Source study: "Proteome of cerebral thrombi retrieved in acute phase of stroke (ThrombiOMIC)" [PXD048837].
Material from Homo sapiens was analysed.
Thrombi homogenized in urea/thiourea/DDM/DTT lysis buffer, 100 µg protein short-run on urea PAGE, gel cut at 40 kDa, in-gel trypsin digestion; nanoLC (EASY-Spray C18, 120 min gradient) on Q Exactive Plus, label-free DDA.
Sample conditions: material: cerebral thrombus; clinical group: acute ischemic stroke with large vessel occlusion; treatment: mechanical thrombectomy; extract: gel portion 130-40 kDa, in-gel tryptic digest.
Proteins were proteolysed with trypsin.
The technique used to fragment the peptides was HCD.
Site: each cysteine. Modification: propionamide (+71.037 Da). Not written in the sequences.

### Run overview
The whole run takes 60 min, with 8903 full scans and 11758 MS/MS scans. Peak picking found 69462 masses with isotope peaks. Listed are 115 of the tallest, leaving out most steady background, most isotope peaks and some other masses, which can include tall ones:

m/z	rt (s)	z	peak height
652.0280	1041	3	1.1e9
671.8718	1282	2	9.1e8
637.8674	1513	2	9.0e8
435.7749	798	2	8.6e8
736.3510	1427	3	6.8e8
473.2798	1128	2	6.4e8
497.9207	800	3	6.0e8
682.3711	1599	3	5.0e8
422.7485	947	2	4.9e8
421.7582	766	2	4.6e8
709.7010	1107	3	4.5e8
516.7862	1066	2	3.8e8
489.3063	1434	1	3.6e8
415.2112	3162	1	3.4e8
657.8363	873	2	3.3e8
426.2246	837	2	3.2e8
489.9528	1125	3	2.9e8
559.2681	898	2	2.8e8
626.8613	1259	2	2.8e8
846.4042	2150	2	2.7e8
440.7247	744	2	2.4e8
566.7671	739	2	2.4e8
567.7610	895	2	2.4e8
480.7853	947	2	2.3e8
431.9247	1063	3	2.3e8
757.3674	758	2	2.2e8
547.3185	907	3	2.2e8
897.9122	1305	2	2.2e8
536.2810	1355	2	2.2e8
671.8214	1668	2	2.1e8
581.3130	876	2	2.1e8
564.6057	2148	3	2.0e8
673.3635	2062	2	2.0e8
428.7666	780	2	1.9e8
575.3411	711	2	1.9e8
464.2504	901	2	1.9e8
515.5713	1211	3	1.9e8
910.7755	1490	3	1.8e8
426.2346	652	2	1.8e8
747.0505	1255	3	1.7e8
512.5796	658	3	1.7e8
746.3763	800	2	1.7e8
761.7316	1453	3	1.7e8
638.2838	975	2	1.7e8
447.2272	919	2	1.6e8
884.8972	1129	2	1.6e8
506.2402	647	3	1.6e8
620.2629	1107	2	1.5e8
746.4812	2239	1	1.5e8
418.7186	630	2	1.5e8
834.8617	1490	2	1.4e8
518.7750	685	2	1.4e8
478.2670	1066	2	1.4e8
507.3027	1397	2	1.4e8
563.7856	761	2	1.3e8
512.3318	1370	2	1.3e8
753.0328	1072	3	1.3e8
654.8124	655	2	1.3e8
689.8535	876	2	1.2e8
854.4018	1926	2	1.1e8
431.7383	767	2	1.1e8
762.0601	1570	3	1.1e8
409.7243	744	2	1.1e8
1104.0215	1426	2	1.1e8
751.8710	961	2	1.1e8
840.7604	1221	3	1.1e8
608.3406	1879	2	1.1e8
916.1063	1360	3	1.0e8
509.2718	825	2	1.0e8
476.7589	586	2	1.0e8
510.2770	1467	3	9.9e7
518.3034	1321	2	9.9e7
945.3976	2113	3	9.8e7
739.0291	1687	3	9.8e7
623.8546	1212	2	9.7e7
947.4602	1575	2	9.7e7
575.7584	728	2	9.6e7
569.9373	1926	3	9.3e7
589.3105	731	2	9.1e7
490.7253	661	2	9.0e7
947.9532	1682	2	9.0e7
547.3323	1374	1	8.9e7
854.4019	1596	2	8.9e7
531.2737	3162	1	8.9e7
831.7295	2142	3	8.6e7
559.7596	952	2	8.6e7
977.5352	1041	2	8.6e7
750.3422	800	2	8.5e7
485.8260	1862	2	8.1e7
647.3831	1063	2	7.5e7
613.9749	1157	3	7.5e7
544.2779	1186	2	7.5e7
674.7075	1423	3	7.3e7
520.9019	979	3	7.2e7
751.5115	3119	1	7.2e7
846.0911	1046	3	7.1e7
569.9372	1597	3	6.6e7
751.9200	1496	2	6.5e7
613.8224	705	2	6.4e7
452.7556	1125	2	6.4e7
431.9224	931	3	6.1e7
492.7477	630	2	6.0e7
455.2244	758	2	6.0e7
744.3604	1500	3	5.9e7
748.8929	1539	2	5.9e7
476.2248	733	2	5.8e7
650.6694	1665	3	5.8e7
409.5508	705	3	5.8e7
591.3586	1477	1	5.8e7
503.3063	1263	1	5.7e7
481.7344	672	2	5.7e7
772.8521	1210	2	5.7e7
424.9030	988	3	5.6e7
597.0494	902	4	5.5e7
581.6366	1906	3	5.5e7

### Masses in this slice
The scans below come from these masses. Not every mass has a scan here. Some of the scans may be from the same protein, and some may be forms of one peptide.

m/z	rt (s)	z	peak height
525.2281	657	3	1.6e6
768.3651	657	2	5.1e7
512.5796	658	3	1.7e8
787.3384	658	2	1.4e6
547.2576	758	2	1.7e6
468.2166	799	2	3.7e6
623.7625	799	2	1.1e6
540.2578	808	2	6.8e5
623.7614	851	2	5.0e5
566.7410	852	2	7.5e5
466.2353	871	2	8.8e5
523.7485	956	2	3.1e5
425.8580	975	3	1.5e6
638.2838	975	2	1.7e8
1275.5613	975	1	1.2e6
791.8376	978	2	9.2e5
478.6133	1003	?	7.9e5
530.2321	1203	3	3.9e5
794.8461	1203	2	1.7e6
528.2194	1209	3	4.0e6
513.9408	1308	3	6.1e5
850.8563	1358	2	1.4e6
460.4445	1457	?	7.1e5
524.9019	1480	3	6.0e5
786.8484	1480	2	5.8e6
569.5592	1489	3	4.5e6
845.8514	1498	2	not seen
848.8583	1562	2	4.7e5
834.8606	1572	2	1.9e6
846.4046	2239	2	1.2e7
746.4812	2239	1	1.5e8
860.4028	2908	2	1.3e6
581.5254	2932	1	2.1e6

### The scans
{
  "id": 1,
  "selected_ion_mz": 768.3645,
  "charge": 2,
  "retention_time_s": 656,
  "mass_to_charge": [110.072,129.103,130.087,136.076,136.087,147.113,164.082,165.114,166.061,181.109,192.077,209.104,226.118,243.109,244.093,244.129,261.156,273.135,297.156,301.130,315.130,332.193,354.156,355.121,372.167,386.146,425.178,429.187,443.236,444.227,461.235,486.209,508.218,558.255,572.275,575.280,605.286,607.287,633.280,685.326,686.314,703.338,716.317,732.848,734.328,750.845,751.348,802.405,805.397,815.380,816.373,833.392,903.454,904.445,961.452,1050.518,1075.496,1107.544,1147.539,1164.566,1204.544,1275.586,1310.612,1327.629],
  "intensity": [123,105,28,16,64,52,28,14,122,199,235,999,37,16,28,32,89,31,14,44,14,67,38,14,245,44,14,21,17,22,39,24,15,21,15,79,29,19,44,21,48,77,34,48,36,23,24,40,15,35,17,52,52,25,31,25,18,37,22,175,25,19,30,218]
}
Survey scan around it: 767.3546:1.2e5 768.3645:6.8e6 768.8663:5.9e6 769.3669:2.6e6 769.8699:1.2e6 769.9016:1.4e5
Annotation: y1 (147.113); y2 (261.156); y3 (332.193); y4 (461.235); y5 (575.280); y6 (703.338); y7 (802.405); y8 (903.454); y9 (1050.518); y10 (1107.544); y11 (1164.566); y12 (1327.629); y13++ (732.848); b2 (209.104); b3 (372.167); b4 (429.187); b5 (486.209); b6 (633.280); b7 (734.328); b8 (833.392); b9 (961.452); b10 (1075.496); b11 (1204.544); b12 (1275.586); y1-H2O (129.103); y1-NH3 (130.087); y2-NH3 (244.129); y5-NH3 (558.255); y6-H2O (685.326); y6-NH3 (686.314); y11-NH3 (1147.539); y12-NH3 (1310.612); b3-H2O (354.156); b7-H2O (716.317); b8-H2O (815.380); a2 (181.109); a6 (605.286); a8 (805.397); internal-QN (243.109); internal-NE (244.093); internal-HY-CO (273.135); internal-HY (301.130); internal-NEA (315.130); Imm-H (110.072); Imm-Y (136.076)
Peptide candidates:
#1 AHYGGFTVQNEANK (99%)

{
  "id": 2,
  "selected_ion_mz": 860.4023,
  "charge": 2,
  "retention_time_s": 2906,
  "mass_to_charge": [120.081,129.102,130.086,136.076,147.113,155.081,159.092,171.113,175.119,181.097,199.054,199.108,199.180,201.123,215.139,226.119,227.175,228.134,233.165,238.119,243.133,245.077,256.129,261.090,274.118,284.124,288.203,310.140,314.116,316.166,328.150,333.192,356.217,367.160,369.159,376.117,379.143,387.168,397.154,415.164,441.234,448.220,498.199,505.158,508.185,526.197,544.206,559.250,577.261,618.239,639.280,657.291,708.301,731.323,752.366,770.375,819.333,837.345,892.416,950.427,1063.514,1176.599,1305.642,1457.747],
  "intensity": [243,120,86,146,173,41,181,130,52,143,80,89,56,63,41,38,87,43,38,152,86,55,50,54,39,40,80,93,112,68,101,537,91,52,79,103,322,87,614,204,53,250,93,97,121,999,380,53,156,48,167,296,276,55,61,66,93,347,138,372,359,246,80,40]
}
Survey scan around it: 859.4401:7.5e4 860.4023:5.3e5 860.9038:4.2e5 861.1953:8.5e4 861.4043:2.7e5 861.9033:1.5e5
Annotation: y1 (147.113); y2 (333.192); y3 (448.220); y4 (577.261); y5 (708.301); y6 (837.345); y7 (950.427); y8 (1063.514); y9 (1176.599); y10 (1305.642); y12++ (752.366); b3 (314.116); b4 (415.164); b5 (544.206); b6 (657.291); b7 (770.375); y1-H2O (129.102); y1-NH3 (130.086); y2-NH3 (316.166); y4-H2O (559.250); y6-H2O (819.333); b2-H2O (199.054); b4-H2O (397.154); b5-H2O (526.197); b6-H2O (639.280); a4 (387.168); internal-GP (155.081); internal-PT-CO (171.113); internal-PT-H2O (181.097); internal-PT (199.108); internal-LL-CO (199.180); internal-EL-CO (215.139); internal-LL (227.175); internal-GPT-H2O (238.119); internal-EL (243.133); internal-ED (245.077); internal-GPT (256.129); internal-EM (261.090); internal-PTE-H2O (310.140); internal-PTE (328.150); internal-ELL (356.217); internal-MED (376.117); internal-PTEL (441.234); internal-EMED (505.158); Imm-W (159.092)
Peptide candidates:
#1 [Formyl]-MGPTELLIEMEDWK (85%)

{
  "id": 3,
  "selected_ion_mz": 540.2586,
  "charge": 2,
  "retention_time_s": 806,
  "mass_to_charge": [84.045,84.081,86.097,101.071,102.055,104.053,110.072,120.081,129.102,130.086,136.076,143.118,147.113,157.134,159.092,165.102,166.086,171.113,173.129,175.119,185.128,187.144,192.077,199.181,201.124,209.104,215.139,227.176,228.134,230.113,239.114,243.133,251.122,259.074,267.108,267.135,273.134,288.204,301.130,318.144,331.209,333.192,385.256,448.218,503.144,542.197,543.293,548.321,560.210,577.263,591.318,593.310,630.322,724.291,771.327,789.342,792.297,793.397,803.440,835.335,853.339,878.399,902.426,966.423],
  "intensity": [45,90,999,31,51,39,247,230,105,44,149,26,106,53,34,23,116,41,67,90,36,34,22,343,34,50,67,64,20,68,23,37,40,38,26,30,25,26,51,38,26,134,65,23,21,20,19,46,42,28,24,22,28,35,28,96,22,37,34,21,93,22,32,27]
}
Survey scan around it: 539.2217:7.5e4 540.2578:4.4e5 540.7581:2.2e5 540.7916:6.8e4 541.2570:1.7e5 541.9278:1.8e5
Against scan 2, this peptide measures about 640.29 Da lighter. The peaks in common include that scan's y1, y2, y3 and y4.
Annotation: y1 (147.113); y2 (333.192); y3 (448.218); y4 (577.263); y5 (724.291); y6 (853.339); y7 (966.423); b2 (227.176); y1-H2O (129.102); y1-NH3 (130.086); y6-CH4SO (789.342); y6-H2O (835.335); y7-CH4SO (902.426); a2 (199.181); internal-IE-CO (215.139); internal-IE (243.133); Imm-E-H2O (84.045); Imm-K-NH3 (84.081); Imm-L/I (86.097); Imm-E (102.055); Imm-M (104.053); Imm-W (159.092)
Peptide candidates:
#1 LIEM[Oxidation]EDWK (99%)

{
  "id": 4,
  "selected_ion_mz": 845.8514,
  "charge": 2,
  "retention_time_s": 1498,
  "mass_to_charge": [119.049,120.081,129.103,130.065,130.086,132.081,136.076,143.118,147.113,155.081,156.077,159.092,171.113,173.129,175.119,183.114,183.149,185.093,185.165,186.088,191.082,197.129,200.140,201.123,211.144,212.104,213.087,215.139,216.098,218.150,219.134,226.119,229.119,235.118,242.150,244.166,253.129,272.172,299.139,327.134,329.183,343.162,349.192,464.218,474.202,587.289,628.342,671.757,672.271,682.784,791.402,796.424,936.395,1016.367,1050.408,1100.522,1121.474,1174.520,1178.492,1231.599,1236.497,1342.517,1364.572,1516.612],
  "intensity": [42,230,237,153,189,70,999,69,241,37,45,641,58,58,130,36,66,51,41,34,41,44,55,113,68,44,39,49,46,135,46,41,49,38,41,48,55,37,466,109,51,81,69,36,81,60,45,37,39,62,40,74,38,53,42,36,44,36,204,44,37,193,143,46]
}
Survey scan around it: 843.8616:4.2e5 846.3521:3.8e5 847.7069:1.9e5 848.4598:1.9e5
Annotation: y1 (147.113); y2 (218.150); y3 (349.192); y5 (672.271); y7 (936.395); y9 (1121.474); y10 (1178.492); y11 (1364.572); y11++ (682.784); b2 (327.134); b10 (1342.517); y1-H2O (129.103); y1-NH3 (130.086); y2-H2O (200.140); y2-NH3 (201.123); a2 (299.139); internal-GQ (186.088); Imm-Y (136.076); Imm-W (159.092)
Peptide candidates:
#1 YYWGGQYTWDMAK and a sodium ion in place of a proton (+21.982 Da), position not fixed by the fragments (90%)

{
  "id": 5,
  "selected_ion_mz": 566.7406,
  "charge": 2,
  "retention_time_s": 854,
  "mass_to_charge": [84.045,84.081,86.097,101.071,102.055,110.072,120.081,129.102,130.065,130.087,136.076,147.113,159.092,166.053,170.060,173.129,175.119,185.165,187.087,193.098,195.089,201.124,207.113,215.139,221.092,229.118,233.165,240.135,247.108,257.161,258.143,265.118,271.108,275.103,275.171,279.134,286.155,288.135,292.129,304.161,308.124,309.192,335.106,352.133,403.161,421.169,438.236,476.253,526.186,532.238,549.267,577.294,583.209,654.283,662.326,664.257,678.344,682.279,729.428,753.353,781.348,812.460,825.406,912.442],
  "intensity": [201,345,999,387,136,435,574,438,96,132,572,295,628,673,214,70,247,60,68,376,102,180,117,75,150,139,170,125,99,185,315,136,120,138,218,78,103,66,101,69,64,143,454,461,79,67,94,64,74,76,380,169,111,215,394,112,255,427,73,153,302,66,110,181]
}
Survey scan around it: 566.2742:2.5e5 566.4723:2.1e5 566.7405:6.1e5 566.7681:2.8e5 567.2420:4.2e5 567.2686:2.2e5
Annotation: y1 (166.053); y2 (352.133); b2 (195.089); b5 (526.186); b6 (583.209); b7 (682.279); b8 (781.348); y1-CH4SO (102.055); y2-CH4SO (288.135); a7 (654.283); a8 (753.353); Imm-H (110.072); Imm-W (159.092)
Peptide candidates:
#1 HGTDDGVVWM[Oxidation] (99%)

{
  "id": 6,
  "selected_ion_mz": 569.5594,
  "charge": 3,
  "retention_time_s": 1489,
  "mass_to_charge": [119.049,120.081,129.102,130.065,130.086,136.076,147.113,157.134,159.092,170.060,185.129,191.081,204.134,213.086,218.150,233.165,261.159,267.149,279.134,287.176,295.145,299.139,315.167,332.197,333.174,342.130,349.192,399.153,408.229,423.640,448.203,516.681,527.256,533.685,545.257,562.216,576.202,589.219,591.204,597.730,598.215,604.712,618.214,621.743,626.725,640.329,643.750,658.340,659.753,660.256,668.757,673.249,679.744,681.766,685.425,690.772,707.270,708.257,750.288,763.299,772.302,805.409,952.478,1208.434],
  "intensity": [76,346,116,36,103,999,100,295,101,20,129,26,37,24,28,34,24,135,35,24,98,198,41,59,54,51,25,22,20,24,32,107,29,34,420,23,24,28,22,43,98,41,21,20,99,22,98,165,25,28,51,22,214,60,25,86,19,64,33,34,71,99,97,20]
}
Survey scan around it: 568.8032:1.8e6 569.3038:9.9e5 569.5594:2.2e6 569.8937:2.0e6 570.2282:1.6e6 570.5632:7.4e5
Compared with scan 4, the neutral mass is about 15.97 Da heavier. Shared peaks include scan 4's y1, y2 and y3. Moved by the same mass, divided by the ion's charge: that scan's y11++ to 690.772.
Annotation: y1 (147.113); y2 (218.150); y3 (349.192); y10++ (597.730); y11++ (690.772); y12++ (772.302); y1-H2O (129.102); y1-NH3 (130.086); y10-NH3++ (589.219); y11-H2O++ (681.766); y12-H2O++ (763.299); a2 (299.139); Imm-Y (136.076); Imm-W (159.092)
Peptide candidates:
#1 YYWGGQYTWDMAK with a calcium ion in place of two protons (+37.947 Da); the site is not settled (70%)

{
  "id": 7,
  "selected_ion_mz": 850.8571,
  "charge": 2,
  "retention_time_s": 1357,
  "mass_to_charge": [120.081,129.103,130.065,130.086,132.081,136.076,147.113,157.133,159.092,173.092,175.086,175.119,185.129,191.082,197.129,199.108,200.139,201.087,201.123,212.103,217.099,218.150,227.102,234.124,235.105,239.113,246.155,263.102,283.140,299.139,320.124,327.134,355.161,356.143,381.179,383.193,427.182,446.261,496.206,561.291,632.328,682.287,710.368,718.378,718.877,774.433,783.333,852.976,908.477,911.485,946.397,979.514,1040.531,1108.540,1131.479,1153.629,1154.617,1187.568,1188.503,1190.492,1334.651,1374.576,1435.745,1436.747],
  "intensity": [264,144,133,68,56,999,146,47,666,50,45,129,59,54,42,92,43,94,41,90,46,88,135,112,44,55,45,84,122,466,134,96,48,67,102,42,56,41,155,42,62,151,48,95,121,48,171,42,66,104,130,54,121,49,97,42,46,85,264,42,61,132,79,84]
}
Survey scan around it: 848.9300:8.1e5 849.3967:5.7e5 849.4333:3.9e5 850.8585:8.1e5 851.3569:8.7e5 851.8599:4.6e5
Against scan 4, this peptide measures about 10.01 Da heavier. Shared peaks include scan 4's b2, y1 and y2. Shifted by that mass: that scan's y5 to 682.287, y7 to 946.397, y9 to 1131.479, y10 to 1188.503, y11 to 1374.576.
Annotation: y1 (147.113); y2 (218.150); y3 (381.179); y4 (496.206); y5 (682.287); y6 (783.333); y7 (946.397); y9 (1131.479); y10 (1188.503); y11 (1374.576); b2 (327.134); y1-H2O (129.103); y1-NH3 (130.086); y2-H2O (200.139); y2-NH3 (201.123); a2 (299.139); Imm-Y (136.076); Imm-W (159.092)
Peptide candidates:
#1 YYWGGQYTWDM[Dioxidation]AK (90%)

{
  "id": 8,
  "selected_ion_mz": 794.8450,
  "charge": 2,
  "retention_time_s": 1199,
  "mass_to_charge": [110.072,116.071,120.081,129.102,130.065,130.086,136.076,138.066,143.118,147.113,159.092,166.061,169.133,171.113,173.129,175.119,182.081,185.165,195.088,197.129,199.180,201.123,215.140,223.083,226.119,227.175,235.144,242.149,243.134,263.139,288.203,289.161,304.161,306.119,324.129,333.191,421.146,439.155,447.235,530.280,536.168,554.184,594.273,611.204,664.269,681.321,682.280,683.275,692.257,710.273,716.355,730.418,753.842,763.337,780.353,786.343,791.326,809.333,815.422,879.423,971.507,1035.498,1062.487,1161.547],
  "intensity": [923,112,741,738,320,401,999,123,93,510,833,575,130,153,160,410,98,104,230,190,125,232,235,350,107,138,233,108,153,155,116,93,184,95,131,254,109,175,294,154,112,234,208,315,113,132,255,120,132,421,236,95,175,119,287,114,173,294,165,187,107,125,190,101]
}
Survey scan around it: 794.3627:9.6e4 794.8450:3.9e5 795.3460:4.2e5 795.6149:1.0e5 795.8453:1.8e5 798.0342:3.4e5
Annotation: y1 (147.113); y2 (333.191); y3 (447.235); y4 (594.273); y5 (780.353); y6 (879.423); y8 (1035.498); b1 (166.061); b2 (223.083); b3 (324.129); b4 (439.155); b5 (554.184); b6 (611.204); b7 (710.273); b8 (809.333); y1-H2O (129.102); y1-NH3 (130.086); y5-CH4SO (716.355); y6-CH4SO (815.422); y8-CH4SO (971.507); b3-H2O (306.119); b4-H2O (421.146); b5-H2O (536.168); b7-H2O (692.257); b8-H2O (791.326); a1 (138.066); a2 (195.088); a7 (682.280); prec-NH3++ (786.343); Imm-H (110.072); Imm-W (159.092)
Peptide candidates:
#1 [Formyl]-HGTDDGVVWM[Oxidation]NWK (85%)

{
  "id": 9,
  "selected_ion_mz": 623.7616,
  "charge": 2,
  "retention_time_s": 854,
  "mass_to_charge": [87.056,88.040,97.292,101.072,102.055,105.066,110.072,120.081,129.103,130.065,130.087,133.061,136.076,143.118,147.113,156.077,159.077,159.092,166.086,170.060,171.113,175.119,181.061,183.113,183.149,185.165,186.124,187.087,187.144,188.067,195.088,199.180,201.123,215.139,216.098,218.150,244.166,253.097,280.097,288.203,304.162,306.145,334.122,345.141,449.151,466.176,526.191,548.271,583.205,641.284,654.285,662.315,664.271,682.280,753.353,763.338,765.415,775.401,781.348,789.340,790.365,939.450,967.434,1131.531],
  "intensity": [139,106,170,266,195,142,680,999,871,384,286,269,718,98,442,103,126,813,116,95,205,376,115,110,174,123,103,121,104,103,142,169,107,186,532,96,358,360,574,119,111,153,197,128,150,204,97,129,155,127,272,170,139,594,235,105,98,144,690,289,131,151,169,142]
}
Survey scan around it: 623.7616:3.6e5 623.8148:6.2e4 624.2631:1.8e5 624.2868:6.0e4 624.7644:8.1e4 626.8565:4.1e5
Compared with scan 5, the neutral mass is about 114.04 Da heavier. The two peak together, so the shorter may have broken off the longer in the ion source. Recurring here: that scan's b2, b5, b7 and b8. Moved by the same mass: that scan's y1 to 280.097 (y2 here), y2 to 466.176 (y3 here).
Annotation: y1 (133.061); y2 (280.097); y3 (466.176); b2 (195.088); b5 (526.191); b7 (682.280); b8 (781.348); b9 (967.434); y2-CH4SO (216.098); y3-NH3 (449.151); b7-H2O (664.271); b8-H2O (763.338); a7 (654.285); a8 (753.353); Imm-N (87.056); Imm-D (88.040); Imm-H (110.072); Imm-W (159.092)
Peptide candidates:
#1 HGTDDGVVWM[Oxidation]N (99%)

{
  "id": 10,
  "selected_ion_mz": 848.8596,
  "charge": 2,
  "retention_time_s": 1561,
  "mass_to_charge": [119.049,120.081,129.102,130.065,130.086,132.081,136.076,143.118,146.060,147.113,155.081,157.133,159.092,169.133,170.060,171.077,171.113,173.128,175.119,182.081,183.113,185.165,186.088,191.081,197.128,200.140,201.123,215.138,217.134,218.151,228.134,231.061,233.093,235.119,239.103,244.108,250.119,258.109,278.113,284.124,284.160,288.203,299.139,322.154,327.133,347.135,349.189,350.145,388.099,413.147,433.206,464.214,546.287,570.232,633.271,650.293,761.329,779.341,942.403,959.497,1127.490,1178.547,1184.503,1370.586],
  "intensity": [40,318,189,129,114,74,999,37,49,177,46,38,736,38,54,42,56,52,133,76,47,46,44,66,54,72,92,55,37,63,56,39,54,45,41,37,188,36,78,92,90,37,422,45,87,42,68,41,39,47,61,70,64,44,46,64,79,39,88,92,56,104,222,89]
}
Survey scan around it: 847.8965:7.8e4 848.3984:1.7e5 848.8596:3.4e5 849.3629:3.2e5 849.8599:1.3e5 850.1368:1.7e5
Relative to scan 7, this peptide measures about 3.99 Da lighter. The peaks in common include that scan's b2, y1 and y2. Moved by the same mass: that scan's y6 to 779.341, y7 to 942.403, y9 to 1127.490, y10 to 1184.503, y11 to 1370.586.
Annotation: y1 (147.113); y2 (218.151); y3 (349.189); y4 (464.214); y5 (650.293); y6 (779.341); y7 (942.403); y9 (1127.490); y10 (1184.503); y11 (1370.586); b2 (327.133); b4 (570.232); y1-H2O (129.102); y1-NH3 (130.086); y2-H2O (200.140); y2-NH3 (201.123); y5-NH3 (633.271); y6-H2O (761.329); a2 (299.139); internal-GQ (186.088); internal-WG (244.108); Imm-Y (136.076); Imm-W (159.092)
Peptide candidates:
#1 YYWGGQYT[Formyl]WDMAK (90%)

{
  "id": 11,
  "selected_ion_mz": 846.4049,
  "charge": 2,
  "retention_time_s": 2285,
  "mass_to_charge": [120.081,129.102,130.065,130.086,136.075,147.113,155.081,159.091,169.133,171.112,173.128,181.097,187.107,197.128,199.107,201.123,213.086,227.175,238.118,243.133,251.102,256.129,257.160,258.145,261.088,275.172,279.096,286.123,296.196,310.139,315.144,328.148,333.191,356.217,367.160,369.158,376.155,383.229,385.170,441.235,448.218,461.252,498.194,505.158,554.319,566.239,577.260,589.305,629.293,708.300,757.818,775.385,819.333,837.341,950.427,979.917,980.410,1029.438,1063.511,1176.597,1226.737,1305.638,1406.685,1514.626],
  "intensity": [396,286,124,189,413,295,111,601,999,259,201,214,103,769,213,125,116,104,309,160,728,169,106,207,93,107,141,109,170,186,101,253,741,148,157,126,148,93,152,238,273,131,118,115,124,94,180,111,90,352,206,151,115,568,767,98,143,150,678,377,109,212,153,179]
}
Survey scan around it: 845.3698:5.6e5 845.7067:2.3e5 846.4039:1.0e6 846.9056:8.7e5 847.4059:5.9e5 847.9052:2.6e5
Relative to scan 2, the neutral mass is about 27.99 Da lighter. Shared peaks include that scan's y3, y4, y5, y6, y7, y8, y9 and y10. Moved by the same mass: scan 2's b3 to 286.123, b6 to 629.293.
Annotation: y1 (147.113); y2 (333.191); y3 (448.218); y4 (577.260); y5 (708.300); y6 (837.341); y7 (950.427); y8 (1063.511); y9 (1176.597); y10 (1305.638); y11 (1406.685); b3 (286.123); b6 (629.293); y1-H2O (129.102); y1-NH3 (130.086); y6-H2O (819.333); b4-H2O (369.158); internal-GPT-H2O (238.118); internal-GPT (256.129); internal-PTE-H2O (310.139); internal-PTE (328.148); internal-ELL (356.217); internal-GPTE (385.170); internal-PTEL (441.235); internal-EMED (505.158); internal-PTELL (554.319); Imm-W (159.091)
Peptide candidates:
#1 MGPTELLIEMEDWK (99%)

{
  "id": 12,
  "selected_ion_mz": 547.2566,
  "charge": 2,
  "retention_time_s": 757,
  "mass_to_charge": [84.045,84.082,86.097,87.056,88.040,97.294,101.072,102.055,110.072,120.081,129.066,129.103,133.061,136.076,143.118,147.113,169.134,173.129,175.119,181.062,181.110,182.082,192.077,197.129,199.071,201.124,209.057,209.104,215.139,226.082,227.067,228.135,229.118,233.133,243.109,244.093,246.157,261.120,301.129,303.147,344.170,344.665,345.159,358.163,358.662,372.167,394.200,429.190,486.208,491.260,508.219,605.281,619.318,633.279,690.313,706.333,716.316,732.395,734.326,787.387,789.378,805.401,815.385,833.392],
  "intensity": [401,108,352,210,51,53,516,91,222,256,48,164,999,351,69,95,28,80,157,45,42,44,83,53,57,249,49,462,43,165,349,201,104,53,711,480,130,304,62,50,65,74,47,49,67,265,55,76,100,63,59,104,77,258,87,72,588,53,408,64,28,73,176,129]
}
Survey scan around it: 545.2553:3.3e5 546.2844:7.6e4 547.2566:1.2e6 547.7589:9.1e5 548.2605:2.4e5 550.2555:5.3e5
Against scan 1, the neutral mass is about 442.22 Da lighter. Recurring here: scan 1's b2, b3, b4, b5, b6, b7 and b8. Shifted by that mass: scan 1's y5 to 133.061 (y1 here), y6 to 261.120 (y2 here).
Annotation: y1 (133.061); y2 (261.120); b2 (209.104); b3 (372.167); b4 (429.190); b5 (486.208); b6 (633.279); b7 (734.326); b8 (833.392); y2-H2O (243.109); y2-NH3 (244.093); b7-H2O (716.316); b7-H2O++ (358.662); b8-H2O (815.385); a2 (181.110); a3 (344.170); a6 (605.281); a7 (706.333); a8 (805.401); internal-TV-CO (173.129); internal-TV (201.124); internal-VQ (228.135); internal-HY (301.129); Imm-Q-NH3 (84.045); Imm-N (87.056); Imm-Q (101.072); Imm-H (110.072); Imm-F (120.081); Imm-Y (136.076)
Peptide candidates:
#1 AHYGGFTVQN (99%)

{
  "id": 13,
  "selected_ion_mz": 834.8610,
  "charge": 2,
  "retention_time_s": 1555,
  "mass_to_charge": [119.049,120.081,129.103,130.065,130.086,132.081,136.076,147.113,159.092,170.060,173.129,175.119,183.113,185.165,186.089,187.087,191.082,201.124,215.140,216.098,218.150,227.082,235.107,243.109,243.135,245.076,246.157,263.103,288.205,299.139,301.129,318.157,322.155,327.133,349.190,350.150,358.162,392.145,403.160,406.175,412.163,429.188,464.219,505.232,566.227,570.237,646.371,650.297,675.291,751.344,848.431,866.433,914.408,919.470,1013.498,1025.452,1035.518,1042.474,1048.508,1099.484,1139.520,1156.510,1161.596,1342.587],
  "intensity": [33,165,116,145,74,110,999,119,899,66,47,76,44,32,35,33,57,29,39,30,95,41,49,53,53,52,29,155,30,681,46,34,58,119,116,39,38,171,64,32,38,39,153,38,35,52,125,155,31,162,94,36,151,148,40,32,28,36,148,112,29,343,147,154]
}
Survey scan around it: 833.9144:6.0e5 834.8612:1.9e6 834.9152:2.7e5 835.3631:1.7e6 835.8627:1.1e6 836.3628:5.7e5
Relative to scan 4, this peptide measures about 21.98 Da lighter. Shared peaks include that scan's b2, y1, y2 and y3. Moved by the same mass: that scan's y5 to 650.297, y7 to 914.408, y9 to 1099.484, y10 to 1156.510, y11 to 1342.587.
Annotation: y1 (147.113); y2 (218.150); y3 (349.190); y4 (464.219); y5 (650.297); y6 (751.344); y7 (914.408); y8 (1042.474); y9 (1099.484); y10 (1156.510); y11 (1342.587); b2 (327.133); b4 (570.237); y1-H2O (129.103); y1-NH3 (130.086); y2-NH3 (201.124); a2 (299.139); internal-GQ (186.089); internal-GGQ (243.109); internal-WGG (301.129); internal-YW-CO (322.155); internal-YW (350.150); internal-TWD (403.160); internal-GGQY (406.175); internal-WGGQ (429.188); internal-YTWD (566.227); Imm-Y (136.076); Imm-W (159.092)
Peptide candidates:
#1 YYWGGQYTWDMAK (99%)

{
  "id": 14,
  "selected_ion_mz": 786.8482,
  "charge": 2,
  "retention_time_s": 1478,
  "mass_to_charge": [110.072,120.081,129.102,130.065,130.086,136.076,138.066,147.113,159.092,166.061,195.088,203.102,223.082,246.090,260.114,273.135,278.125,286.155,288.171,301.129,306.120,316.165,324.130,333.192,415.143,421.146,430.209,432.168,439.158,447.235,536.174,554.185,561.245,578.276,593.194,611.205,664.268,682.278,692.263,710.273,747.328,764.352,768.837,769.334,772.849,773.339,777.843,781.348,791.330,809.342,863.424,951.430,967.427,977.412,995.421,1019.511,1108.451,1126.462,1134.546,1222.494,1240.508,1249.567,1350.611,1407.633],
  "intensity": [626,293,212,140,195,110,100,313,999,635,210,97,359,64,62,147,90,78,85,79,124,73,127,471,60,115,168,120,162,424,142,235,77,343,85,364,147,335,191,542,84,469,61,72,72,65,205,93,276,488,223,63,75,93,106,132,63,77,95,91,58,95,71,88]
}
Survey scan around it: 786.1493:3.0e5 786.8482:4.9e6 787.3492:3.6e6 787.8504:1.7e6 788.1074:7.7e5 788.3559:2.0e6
Relative to scan 8, the neutral mass is about 15.99 Da lighter. Recurring here: that scan's b4, b5, b6, b7, b8, y1, y2 and y3. Moved by the same mass: scan 8's y4 to 578.276, y5 to 764.352, y6 to 863.424, y8 to 1019.511.
Annotation: y1 (147.113); y2 (333.192); y3 (447.235); y4 (578.276); y5 (764.352); y6 (863.424); y8 (1019.511); y9 (1134.546); y10 (1249.567); y11 (1350.611); y12 (1407.633); b1 (166.061); b2 (223.082); b3 (324.130); b4 (439.158); b5 (554.185); b6 (611.205); b7 (710.273); b8 (809.342); b9 (995.421); b10 (1126.462); b11 (1240.508); y1-H2O (129.102); y1-NH3 (130.086); y2-NH3 (316.165); y3-NH3 (430.209); y4-NH3 (561.245); y5-NH3 (747.328); b3-H2O (306.120); b4-H2O (421.146); b5-H2O (536.174); b6-H2O (593.194); b7-H2O (692.263); b8-H2O (791.330); b9-H2O (977.412); b10-H2O (1108.451); b11-H2O (1222.494); a1 (138.066); a2 (195.088); a7 (682.278); a8 (781.348); a9 (967.427); prec-H2O++ (777.843); internal-MN (246.090); internal-NW-CO (273.135); internal-VW (286.155); internal-NW (301.129); internal-WMN (432.168); Imm-H (110.072); Imm-W (159.092)
Peptide candidates:
#1 [Formyl]-HGTDDGVVWMNWK (90%)

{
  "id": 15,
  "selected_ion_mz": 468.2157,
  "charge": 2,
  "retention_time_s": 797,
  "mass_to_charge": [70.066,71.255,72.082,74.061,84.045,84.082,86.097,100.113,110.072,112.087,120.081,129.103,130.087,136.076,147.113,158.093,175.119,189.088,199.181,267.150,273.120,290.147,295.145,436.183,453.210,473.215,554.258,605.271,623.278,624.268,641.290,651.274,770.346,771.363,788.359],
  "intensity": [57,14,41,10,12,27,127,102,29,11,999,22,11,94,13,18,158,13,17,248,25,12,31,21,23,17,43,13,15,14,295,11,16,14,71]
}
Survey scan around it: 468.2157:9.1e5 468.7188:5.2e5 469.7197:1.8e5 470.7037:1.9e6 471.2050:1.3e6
Annotation: y1 (175.119); y2 (290.147); y3 (453.210); y4 (554.258); y5 (641.290); y6 (788.359); b2 (295.145); y1-NH3 (158.093); y2-NH3 (273.120); y3-NH3 (436.183); y5-H2O (623.278); y5-NH3 (624.268); y6-H2O (770.346); a2 (267.150); internal-ST (189.088); Imm-T (74.061); Imm-R-NH3 (112.087); Imm-F (120.081); Imm-Y (136.076)
Peptide candidates:
#1 FFSTYDR (99%)

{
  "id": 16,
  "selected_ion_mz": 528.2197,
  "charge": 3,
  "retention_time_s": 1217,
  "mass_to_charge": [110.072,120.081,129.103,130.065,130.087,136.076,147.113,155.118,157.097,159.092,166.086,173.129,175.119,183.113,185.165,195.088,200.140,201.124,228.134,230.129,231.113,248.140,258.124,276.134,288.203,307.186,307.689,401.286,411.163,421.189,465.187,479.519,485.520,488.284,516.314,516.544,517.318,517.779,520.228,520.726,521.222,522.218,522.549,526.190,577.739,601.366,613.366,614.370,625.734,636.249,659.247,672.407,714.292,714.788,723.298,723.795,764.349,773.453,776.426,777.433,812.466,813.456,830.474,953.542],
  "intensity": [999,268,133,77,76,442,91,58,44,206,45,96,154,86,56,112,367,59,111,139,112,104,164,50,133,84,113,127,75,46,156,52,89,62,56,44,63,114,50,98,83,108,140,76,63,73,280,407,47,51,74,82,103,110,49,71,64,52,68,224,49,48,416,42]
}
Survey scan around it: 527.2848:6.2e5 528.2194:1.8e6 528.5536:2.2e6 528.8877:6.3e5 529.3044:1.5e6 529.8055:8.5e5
Annotation: y1 (147.113); y12++ (723.298); b2 (195.088); b4 (411.163); b11++ (625.734); y1-H2O (129.103); y1-NH3 (130.087); y9-H2O++ (577.739); y12-H2O++ (714.292); y12-NH3++ (714.788); prec-H2O+++ (522.218); prec-NH3+++ (522.549); Imm-H (110.072); Imm-W (159.092); y12++ isotope (723.795)
Peptide candidates:
#1 HGTDDGVVWMNWK with a calcium ion in place of two protons (+37.947 Da) (unlocalised) (45%)

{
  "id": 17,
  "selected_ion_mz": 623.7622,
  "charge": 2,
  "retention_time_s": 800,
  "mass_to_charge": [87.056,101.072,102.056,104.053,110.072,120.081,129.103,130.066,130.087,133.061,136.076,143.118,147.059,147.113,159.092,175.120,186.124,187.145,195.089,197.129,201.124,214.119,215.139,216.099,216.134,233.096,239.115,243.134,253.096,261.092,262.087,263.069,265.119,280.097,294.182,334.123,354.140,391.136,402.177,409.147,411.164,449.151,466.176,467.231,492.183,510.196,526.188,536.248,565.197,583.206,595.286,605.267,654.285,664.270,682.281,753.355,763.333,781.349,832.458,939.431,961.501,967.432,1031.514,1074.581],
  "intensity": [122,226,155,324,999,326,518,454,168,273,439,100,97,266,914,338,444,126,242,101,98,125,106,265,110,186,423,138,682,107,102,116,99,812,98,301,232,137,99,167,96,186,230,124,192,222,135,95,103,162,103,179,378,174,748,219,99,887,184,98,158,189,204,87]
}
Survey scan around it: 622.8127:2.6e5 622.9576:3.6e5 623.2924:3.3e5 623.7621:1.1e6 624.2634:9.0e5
The same precursor as scan 9. Shared peaks include scan 9's b2, b5, b7, b8, b9, y1, y2 and y3.
Annotation: y1 (133.061); y2 (280.097); y3 (466.176); b2 (195.089); b4 (411.164); b5 (526.188); b6 (583.206); b7 (682.281); b8 (781.349); b9 (967.432); y2-CH4SO (216.099); y2-H2O (262.087); y2-NH3 (263.069); y3-CH4SO (402.177); y3-NH3 (449.151); b6-H2O (565.197); b7-H2O (664.270); b8-H2O (763.333); a7 (654.285); a8 (753.355); a9 (939.431); internal-WM[Oxidation] (334.123); Imm-N (87.056); Imm-M (104.053); Imm-H (110.072); Imm-W (159.092)
Peptide candidates:
#1 HGTDDGVVWM[Oxidation]N (99%)

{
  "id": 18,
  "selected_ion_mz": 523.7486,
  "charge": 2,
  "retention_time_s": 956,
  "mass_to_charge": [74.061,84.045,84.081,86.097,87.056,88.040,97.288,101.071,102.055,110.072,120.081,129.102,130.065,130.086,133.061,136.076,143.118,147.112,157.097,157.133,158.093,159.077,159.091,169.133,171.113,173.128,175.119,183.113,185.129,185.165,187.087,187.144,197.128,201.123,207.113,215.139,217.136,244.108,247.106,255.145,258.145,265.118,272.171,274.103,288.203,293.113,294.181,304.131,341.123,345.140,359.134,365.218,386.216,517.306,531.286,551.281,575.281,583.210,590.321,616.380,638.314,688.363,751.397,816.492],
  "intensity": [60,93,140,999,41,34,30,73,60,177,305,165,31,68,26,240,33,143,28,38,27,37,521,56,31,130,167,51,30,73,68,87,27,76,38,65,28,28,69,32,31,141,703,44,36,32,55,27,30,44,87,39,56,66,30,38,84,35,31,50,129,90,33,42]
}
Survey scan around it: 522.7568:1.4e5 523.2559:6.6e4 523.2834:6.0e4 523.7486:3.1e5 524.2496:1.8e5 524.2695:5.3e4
Annotation: y1 (175.119); y2 (272.171); y5 (575.281); y6 (688.363); b3 (359.134); y1-NH3 (158.093); y2-NH3 (255.145); b3-H2O (341.123); a1 (88.040); internal-LT-CO (187.144); internal-LT-H2O (197.128); internal-LT (215.139); internal-GW (244.108); Imm-T (74.061); Imm-L/I (86.097); Imm-W (159.091)
Peptide candidates:
#1 DGWLTSDPR (95%)

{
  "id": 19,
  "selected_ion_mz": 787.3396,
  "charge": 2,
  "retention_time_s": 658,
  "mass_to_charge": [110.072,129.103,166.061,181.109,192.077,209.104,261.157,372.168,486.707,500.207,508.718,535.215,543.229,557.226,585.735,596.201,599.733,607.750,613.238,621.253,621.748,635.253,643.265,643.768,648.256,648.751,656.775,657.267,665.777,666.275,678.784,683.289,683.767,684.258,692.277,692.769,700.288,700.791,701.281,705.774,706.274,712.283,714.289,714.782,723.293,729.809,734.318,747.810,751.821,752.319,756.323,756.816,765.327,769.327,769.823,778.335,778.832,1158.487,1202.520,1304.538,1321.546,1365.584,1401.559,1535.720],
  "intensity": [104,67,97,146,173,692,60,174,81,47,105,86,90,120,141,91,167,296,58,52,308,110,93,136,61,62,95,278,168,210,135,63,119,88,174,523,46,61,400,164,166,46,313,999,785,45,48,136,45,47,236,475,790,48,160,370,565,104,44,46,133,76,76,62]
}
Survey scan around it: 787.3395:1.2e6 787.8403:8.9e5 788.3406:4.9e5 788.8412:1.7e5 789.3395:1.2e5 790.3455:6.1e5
Annotation: -
Peptide candidates: none found

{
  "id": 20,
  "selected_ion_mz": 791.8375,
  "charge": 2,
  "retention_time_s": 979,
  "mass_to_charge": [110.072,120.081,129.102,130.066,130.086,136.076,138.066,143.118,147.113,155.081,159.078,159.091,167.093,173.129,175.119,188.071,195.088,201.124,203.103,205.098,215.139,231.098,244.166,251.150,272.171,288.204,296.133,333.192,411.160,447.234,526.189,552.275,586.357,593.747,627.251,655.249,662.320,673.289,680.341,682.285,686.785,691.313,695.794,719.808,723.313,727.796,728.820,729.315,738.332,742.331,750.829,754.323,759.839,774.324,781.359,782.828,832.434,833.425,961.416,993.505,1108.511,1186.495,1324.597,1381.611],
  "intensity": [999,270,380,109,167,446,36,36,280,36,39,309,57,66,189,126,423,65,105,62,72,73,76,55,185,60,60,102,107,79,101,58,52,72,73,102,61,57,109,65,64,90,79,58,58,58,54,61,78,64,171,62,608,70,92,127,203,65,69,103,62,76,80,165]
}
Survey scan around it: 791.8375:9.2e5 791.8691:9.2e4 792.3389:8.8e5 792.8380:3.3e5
Annotation: -
Peptide candidates: not identified

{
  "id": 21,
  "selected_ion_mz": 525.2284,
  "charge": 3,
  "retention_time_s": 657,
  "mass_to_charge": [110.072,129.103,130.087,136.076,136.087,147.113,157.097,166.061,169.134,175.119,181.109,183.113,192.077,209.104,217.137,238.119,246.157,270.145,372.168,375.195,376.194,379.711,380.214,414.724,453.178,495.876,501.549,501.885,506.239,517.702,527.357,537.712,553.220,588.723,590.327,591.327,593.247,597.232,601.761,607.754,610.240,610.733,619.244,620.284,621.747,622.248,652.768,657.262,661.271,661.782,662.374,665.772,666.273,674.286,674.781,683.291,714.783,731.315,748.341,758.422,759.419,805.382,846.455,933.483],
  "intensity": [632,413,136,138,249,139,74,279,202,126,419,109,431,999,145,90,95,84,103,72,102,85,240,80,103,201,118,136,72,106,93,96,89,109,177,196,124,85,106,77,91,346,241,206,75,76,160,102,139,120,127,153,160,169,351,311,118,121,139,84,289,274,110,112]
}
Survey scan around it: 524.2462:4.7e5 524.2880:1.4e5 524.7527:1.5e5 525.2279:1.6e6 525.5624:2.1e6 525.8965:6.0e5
Annotation: y1 (147.113); y11++ (601.761); y12++ (683.291); y13+++ (501.549); b2 (209.104); b3 (372.168); b11++ (621.747); b12++ (657.262); y1-H2O (129.103); y1-NH3 (130.087); y11-NH3++ (593.247); y12-H2O++ (674.286); y12-NH3++ (674.781); a2 (181.109); Imm-H (110.072); Imm-Y (136.076); y13+++ isotope (501.885); b11++ isotope (622.248)
Peptide candidates:
#1 AHYGGFTVQNEANK, carrying a calcium ion in place of two protons (+37.947 Da) at an undetermined site (35%)

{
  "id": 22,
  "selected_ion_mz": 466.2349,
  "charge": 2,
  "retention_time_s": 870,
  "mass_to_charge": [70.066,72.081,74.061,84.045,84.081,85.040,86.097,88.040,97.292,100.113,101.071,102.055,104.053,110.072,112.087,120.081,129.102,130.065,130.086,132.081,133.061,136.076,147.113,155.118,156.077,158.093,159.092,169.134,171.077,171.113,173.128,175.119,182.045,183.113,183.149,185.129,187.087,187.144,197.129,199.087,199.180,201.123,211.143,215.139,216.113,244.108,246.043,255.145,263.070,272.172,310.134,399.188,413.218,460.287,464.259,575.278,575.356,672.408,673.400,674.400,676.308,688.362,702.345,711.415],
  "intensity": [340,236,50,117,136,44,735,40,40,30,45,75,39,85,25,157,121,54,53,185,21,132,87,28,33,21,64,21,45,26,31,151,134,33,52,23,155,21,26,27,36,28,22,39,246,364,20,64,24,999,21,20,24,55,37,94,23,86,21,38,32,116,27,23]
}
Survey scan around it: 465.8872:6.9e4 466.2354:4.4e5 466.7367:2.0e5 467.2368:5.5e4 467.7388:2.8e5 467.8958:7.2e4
Compared with scan 18, this peptide measures about 115.03 Da lighter. Shared peaks include scan 18's y1, y2, y5 and y6. Shifted by that mass: that scan's b3 to 244.108 (b2 here).
Annotation: y1 (175.119); y2 (272.172); y5 (575.278); y6 (688.362); b2 (244.108); y1-NH3 (158.093); y2-NH3 (255.145); a2 (216.113); internal-LT-CO (187.144); internal-LT-H2O (197.129); internal-LT (215.139); Imm-P (70.066); Imm-T (74.061); Imm-L/I (86.097); Imm-D (88.040); Imm-R-NH3 (112.087); Imm-W (159.092)
Peptide candidates:
#1 GWLTSDPR (90%)

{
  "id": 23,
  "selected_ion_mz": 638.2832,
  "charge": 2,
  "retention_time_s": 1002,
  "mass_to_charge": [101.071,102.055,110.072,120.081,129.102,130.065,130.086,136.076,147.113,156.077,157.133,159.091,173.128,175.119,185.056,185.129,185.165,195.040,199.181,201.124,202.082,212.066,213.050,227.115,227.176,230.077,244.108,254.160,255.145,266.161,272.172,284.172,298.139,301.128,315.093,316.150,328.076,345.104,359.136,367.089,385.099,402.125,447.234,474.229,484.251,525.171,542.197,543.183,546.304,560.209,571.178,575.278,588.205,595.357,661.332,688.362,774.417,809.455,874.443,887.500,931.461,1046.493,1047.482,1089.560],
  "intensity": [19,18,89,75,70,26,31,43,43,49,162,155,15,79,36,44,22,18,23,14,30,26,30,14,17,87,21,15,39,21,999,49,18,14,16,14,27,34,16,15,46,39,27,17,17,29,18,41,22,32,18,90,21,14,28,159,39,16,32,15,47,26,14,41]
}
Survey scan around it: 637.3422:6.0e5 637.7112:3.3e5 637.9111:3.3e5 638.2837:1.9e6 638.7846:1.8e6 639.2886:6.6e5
Relative to scan 18, this peptide measures about 229.07 Da heavier. The peaks in common include that scan's y1, y2, y5 and y6. Moved by the same mass: that scan's b3 to 588.205 (b5 here).
Annotation: y1 (175.119); y2 (272.172); y4 (474.229); y5 (575.278); y6 (688.362); y7 (874.443); y8 (931.461); y9 (1046.493); b2 (230.077); b3 (345.104); b4 (402.125); b5 (588.205); y2-H2O (254.160); y2-NH3 (255.145); b2-H2O (212.066); b2-NH3 (213.050); b3-NH3 (328.076); b4-NH3 (385.099); b5-NH3 (571.178); a2 (202.082); a5 (560.209); internal-GW (244.108); internal-DGW (359.136); Imm-W (159.091)
Peptide candidates:
#1 DNDGWLTSDPR (99%)

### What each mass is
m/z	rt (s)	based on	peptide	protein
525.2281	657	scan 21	AHYGGFTVQNEANK plus a calcium ion in place of two protons (+37.947 Da), site not determined (only a guess)	FGB, if the peptide is right
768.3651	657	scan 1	AHYGGFTVQNEANK	FGB
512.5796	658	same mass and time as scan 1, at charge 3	AHYGGFTVQNEANK	FGB
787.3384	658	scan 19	unassigned	-
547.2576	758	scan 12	AHYGGFTVQN	FGB
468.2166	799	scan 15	FFSTYDR	FGB
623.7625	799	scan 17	HGTDDGVVWM[Oxidation]N	FGB
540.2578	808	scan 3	LIEM[Oxidation]EDWK	FGB
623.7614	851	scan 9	HGTDDGVVWM[Oxidation]N	FGB
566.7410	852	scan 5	HGTDDGVVWM[Oxidation]	FGB
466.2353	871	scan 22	GWLTSDPR	FGB
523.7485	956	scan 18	DGWLTSDPR	FGB
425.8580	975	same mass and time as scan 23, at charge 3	DNDGWLTSDPR	FGB
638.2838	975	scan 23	DNDGWLTSDPR	FGB
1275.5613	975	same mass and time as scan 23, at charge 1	DNDGWLTSDPR	FGB
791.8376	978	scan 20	unassigned	-
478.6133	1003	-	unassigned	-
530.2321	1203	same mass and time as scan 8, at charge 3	[Formyl]-HGTDDGVVWM[Oxidation]NWK	FGB
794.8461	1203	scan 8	[Formyl]-HGTDDGVVWM[Oxidation]NWK	FGB
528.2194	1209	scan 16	HGTDDGVVWMNWK, carrying a calcium ion in place of two protons (+37.947 Da) at an undetermined site (only a guess)	FGB, if the peptide is right
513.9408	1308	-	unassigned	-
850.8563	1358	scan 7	YYWGGQYTWDM[Dioxidation]AK	FGB
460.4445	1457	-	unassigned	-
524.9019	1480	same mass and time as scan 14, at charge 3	[Formyl]-HGTDDGVVWMNWK	FGB
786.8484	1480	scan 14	[Formyl]-HGTDDGVVWMNWK	FGB
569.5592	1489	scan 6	YYWGGQYTWDMAK plus a calcium ion in place of two protons (+37.947 Da), site not determined (uncertain)	FGB, if the peptide is right
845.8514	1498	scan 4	YYWGGQYTWDMAK, carrying a sodium ion in place of a proton (+21.982 Da) at an undetermined site	FGB
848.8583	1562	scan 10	YYWGGQYT[Formyl]WDMAK	FGB
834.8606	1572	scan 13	YYWGGQYTWDMAK	FGB
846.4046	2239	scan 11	MGPTELLIEMEDWK	FGB
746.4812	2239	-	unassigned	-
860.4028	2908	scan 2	[Formyl]-MGPTELLIEMEDWK	FGB
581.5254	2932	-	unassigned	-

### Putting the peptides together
- Scans 1, 2, 3, 4, 5, 7, 8, 9, 10, 11, 12, 13, 14, 15, 17, 18, 22 and 23: 12 peptides of Fibrinogen beta chain (FGB, P02675). These scans cover residues 335-348, 354-367, 404-421 and 446-471 of its 491 residues. Scans 6, 16 and 21 may belong here too.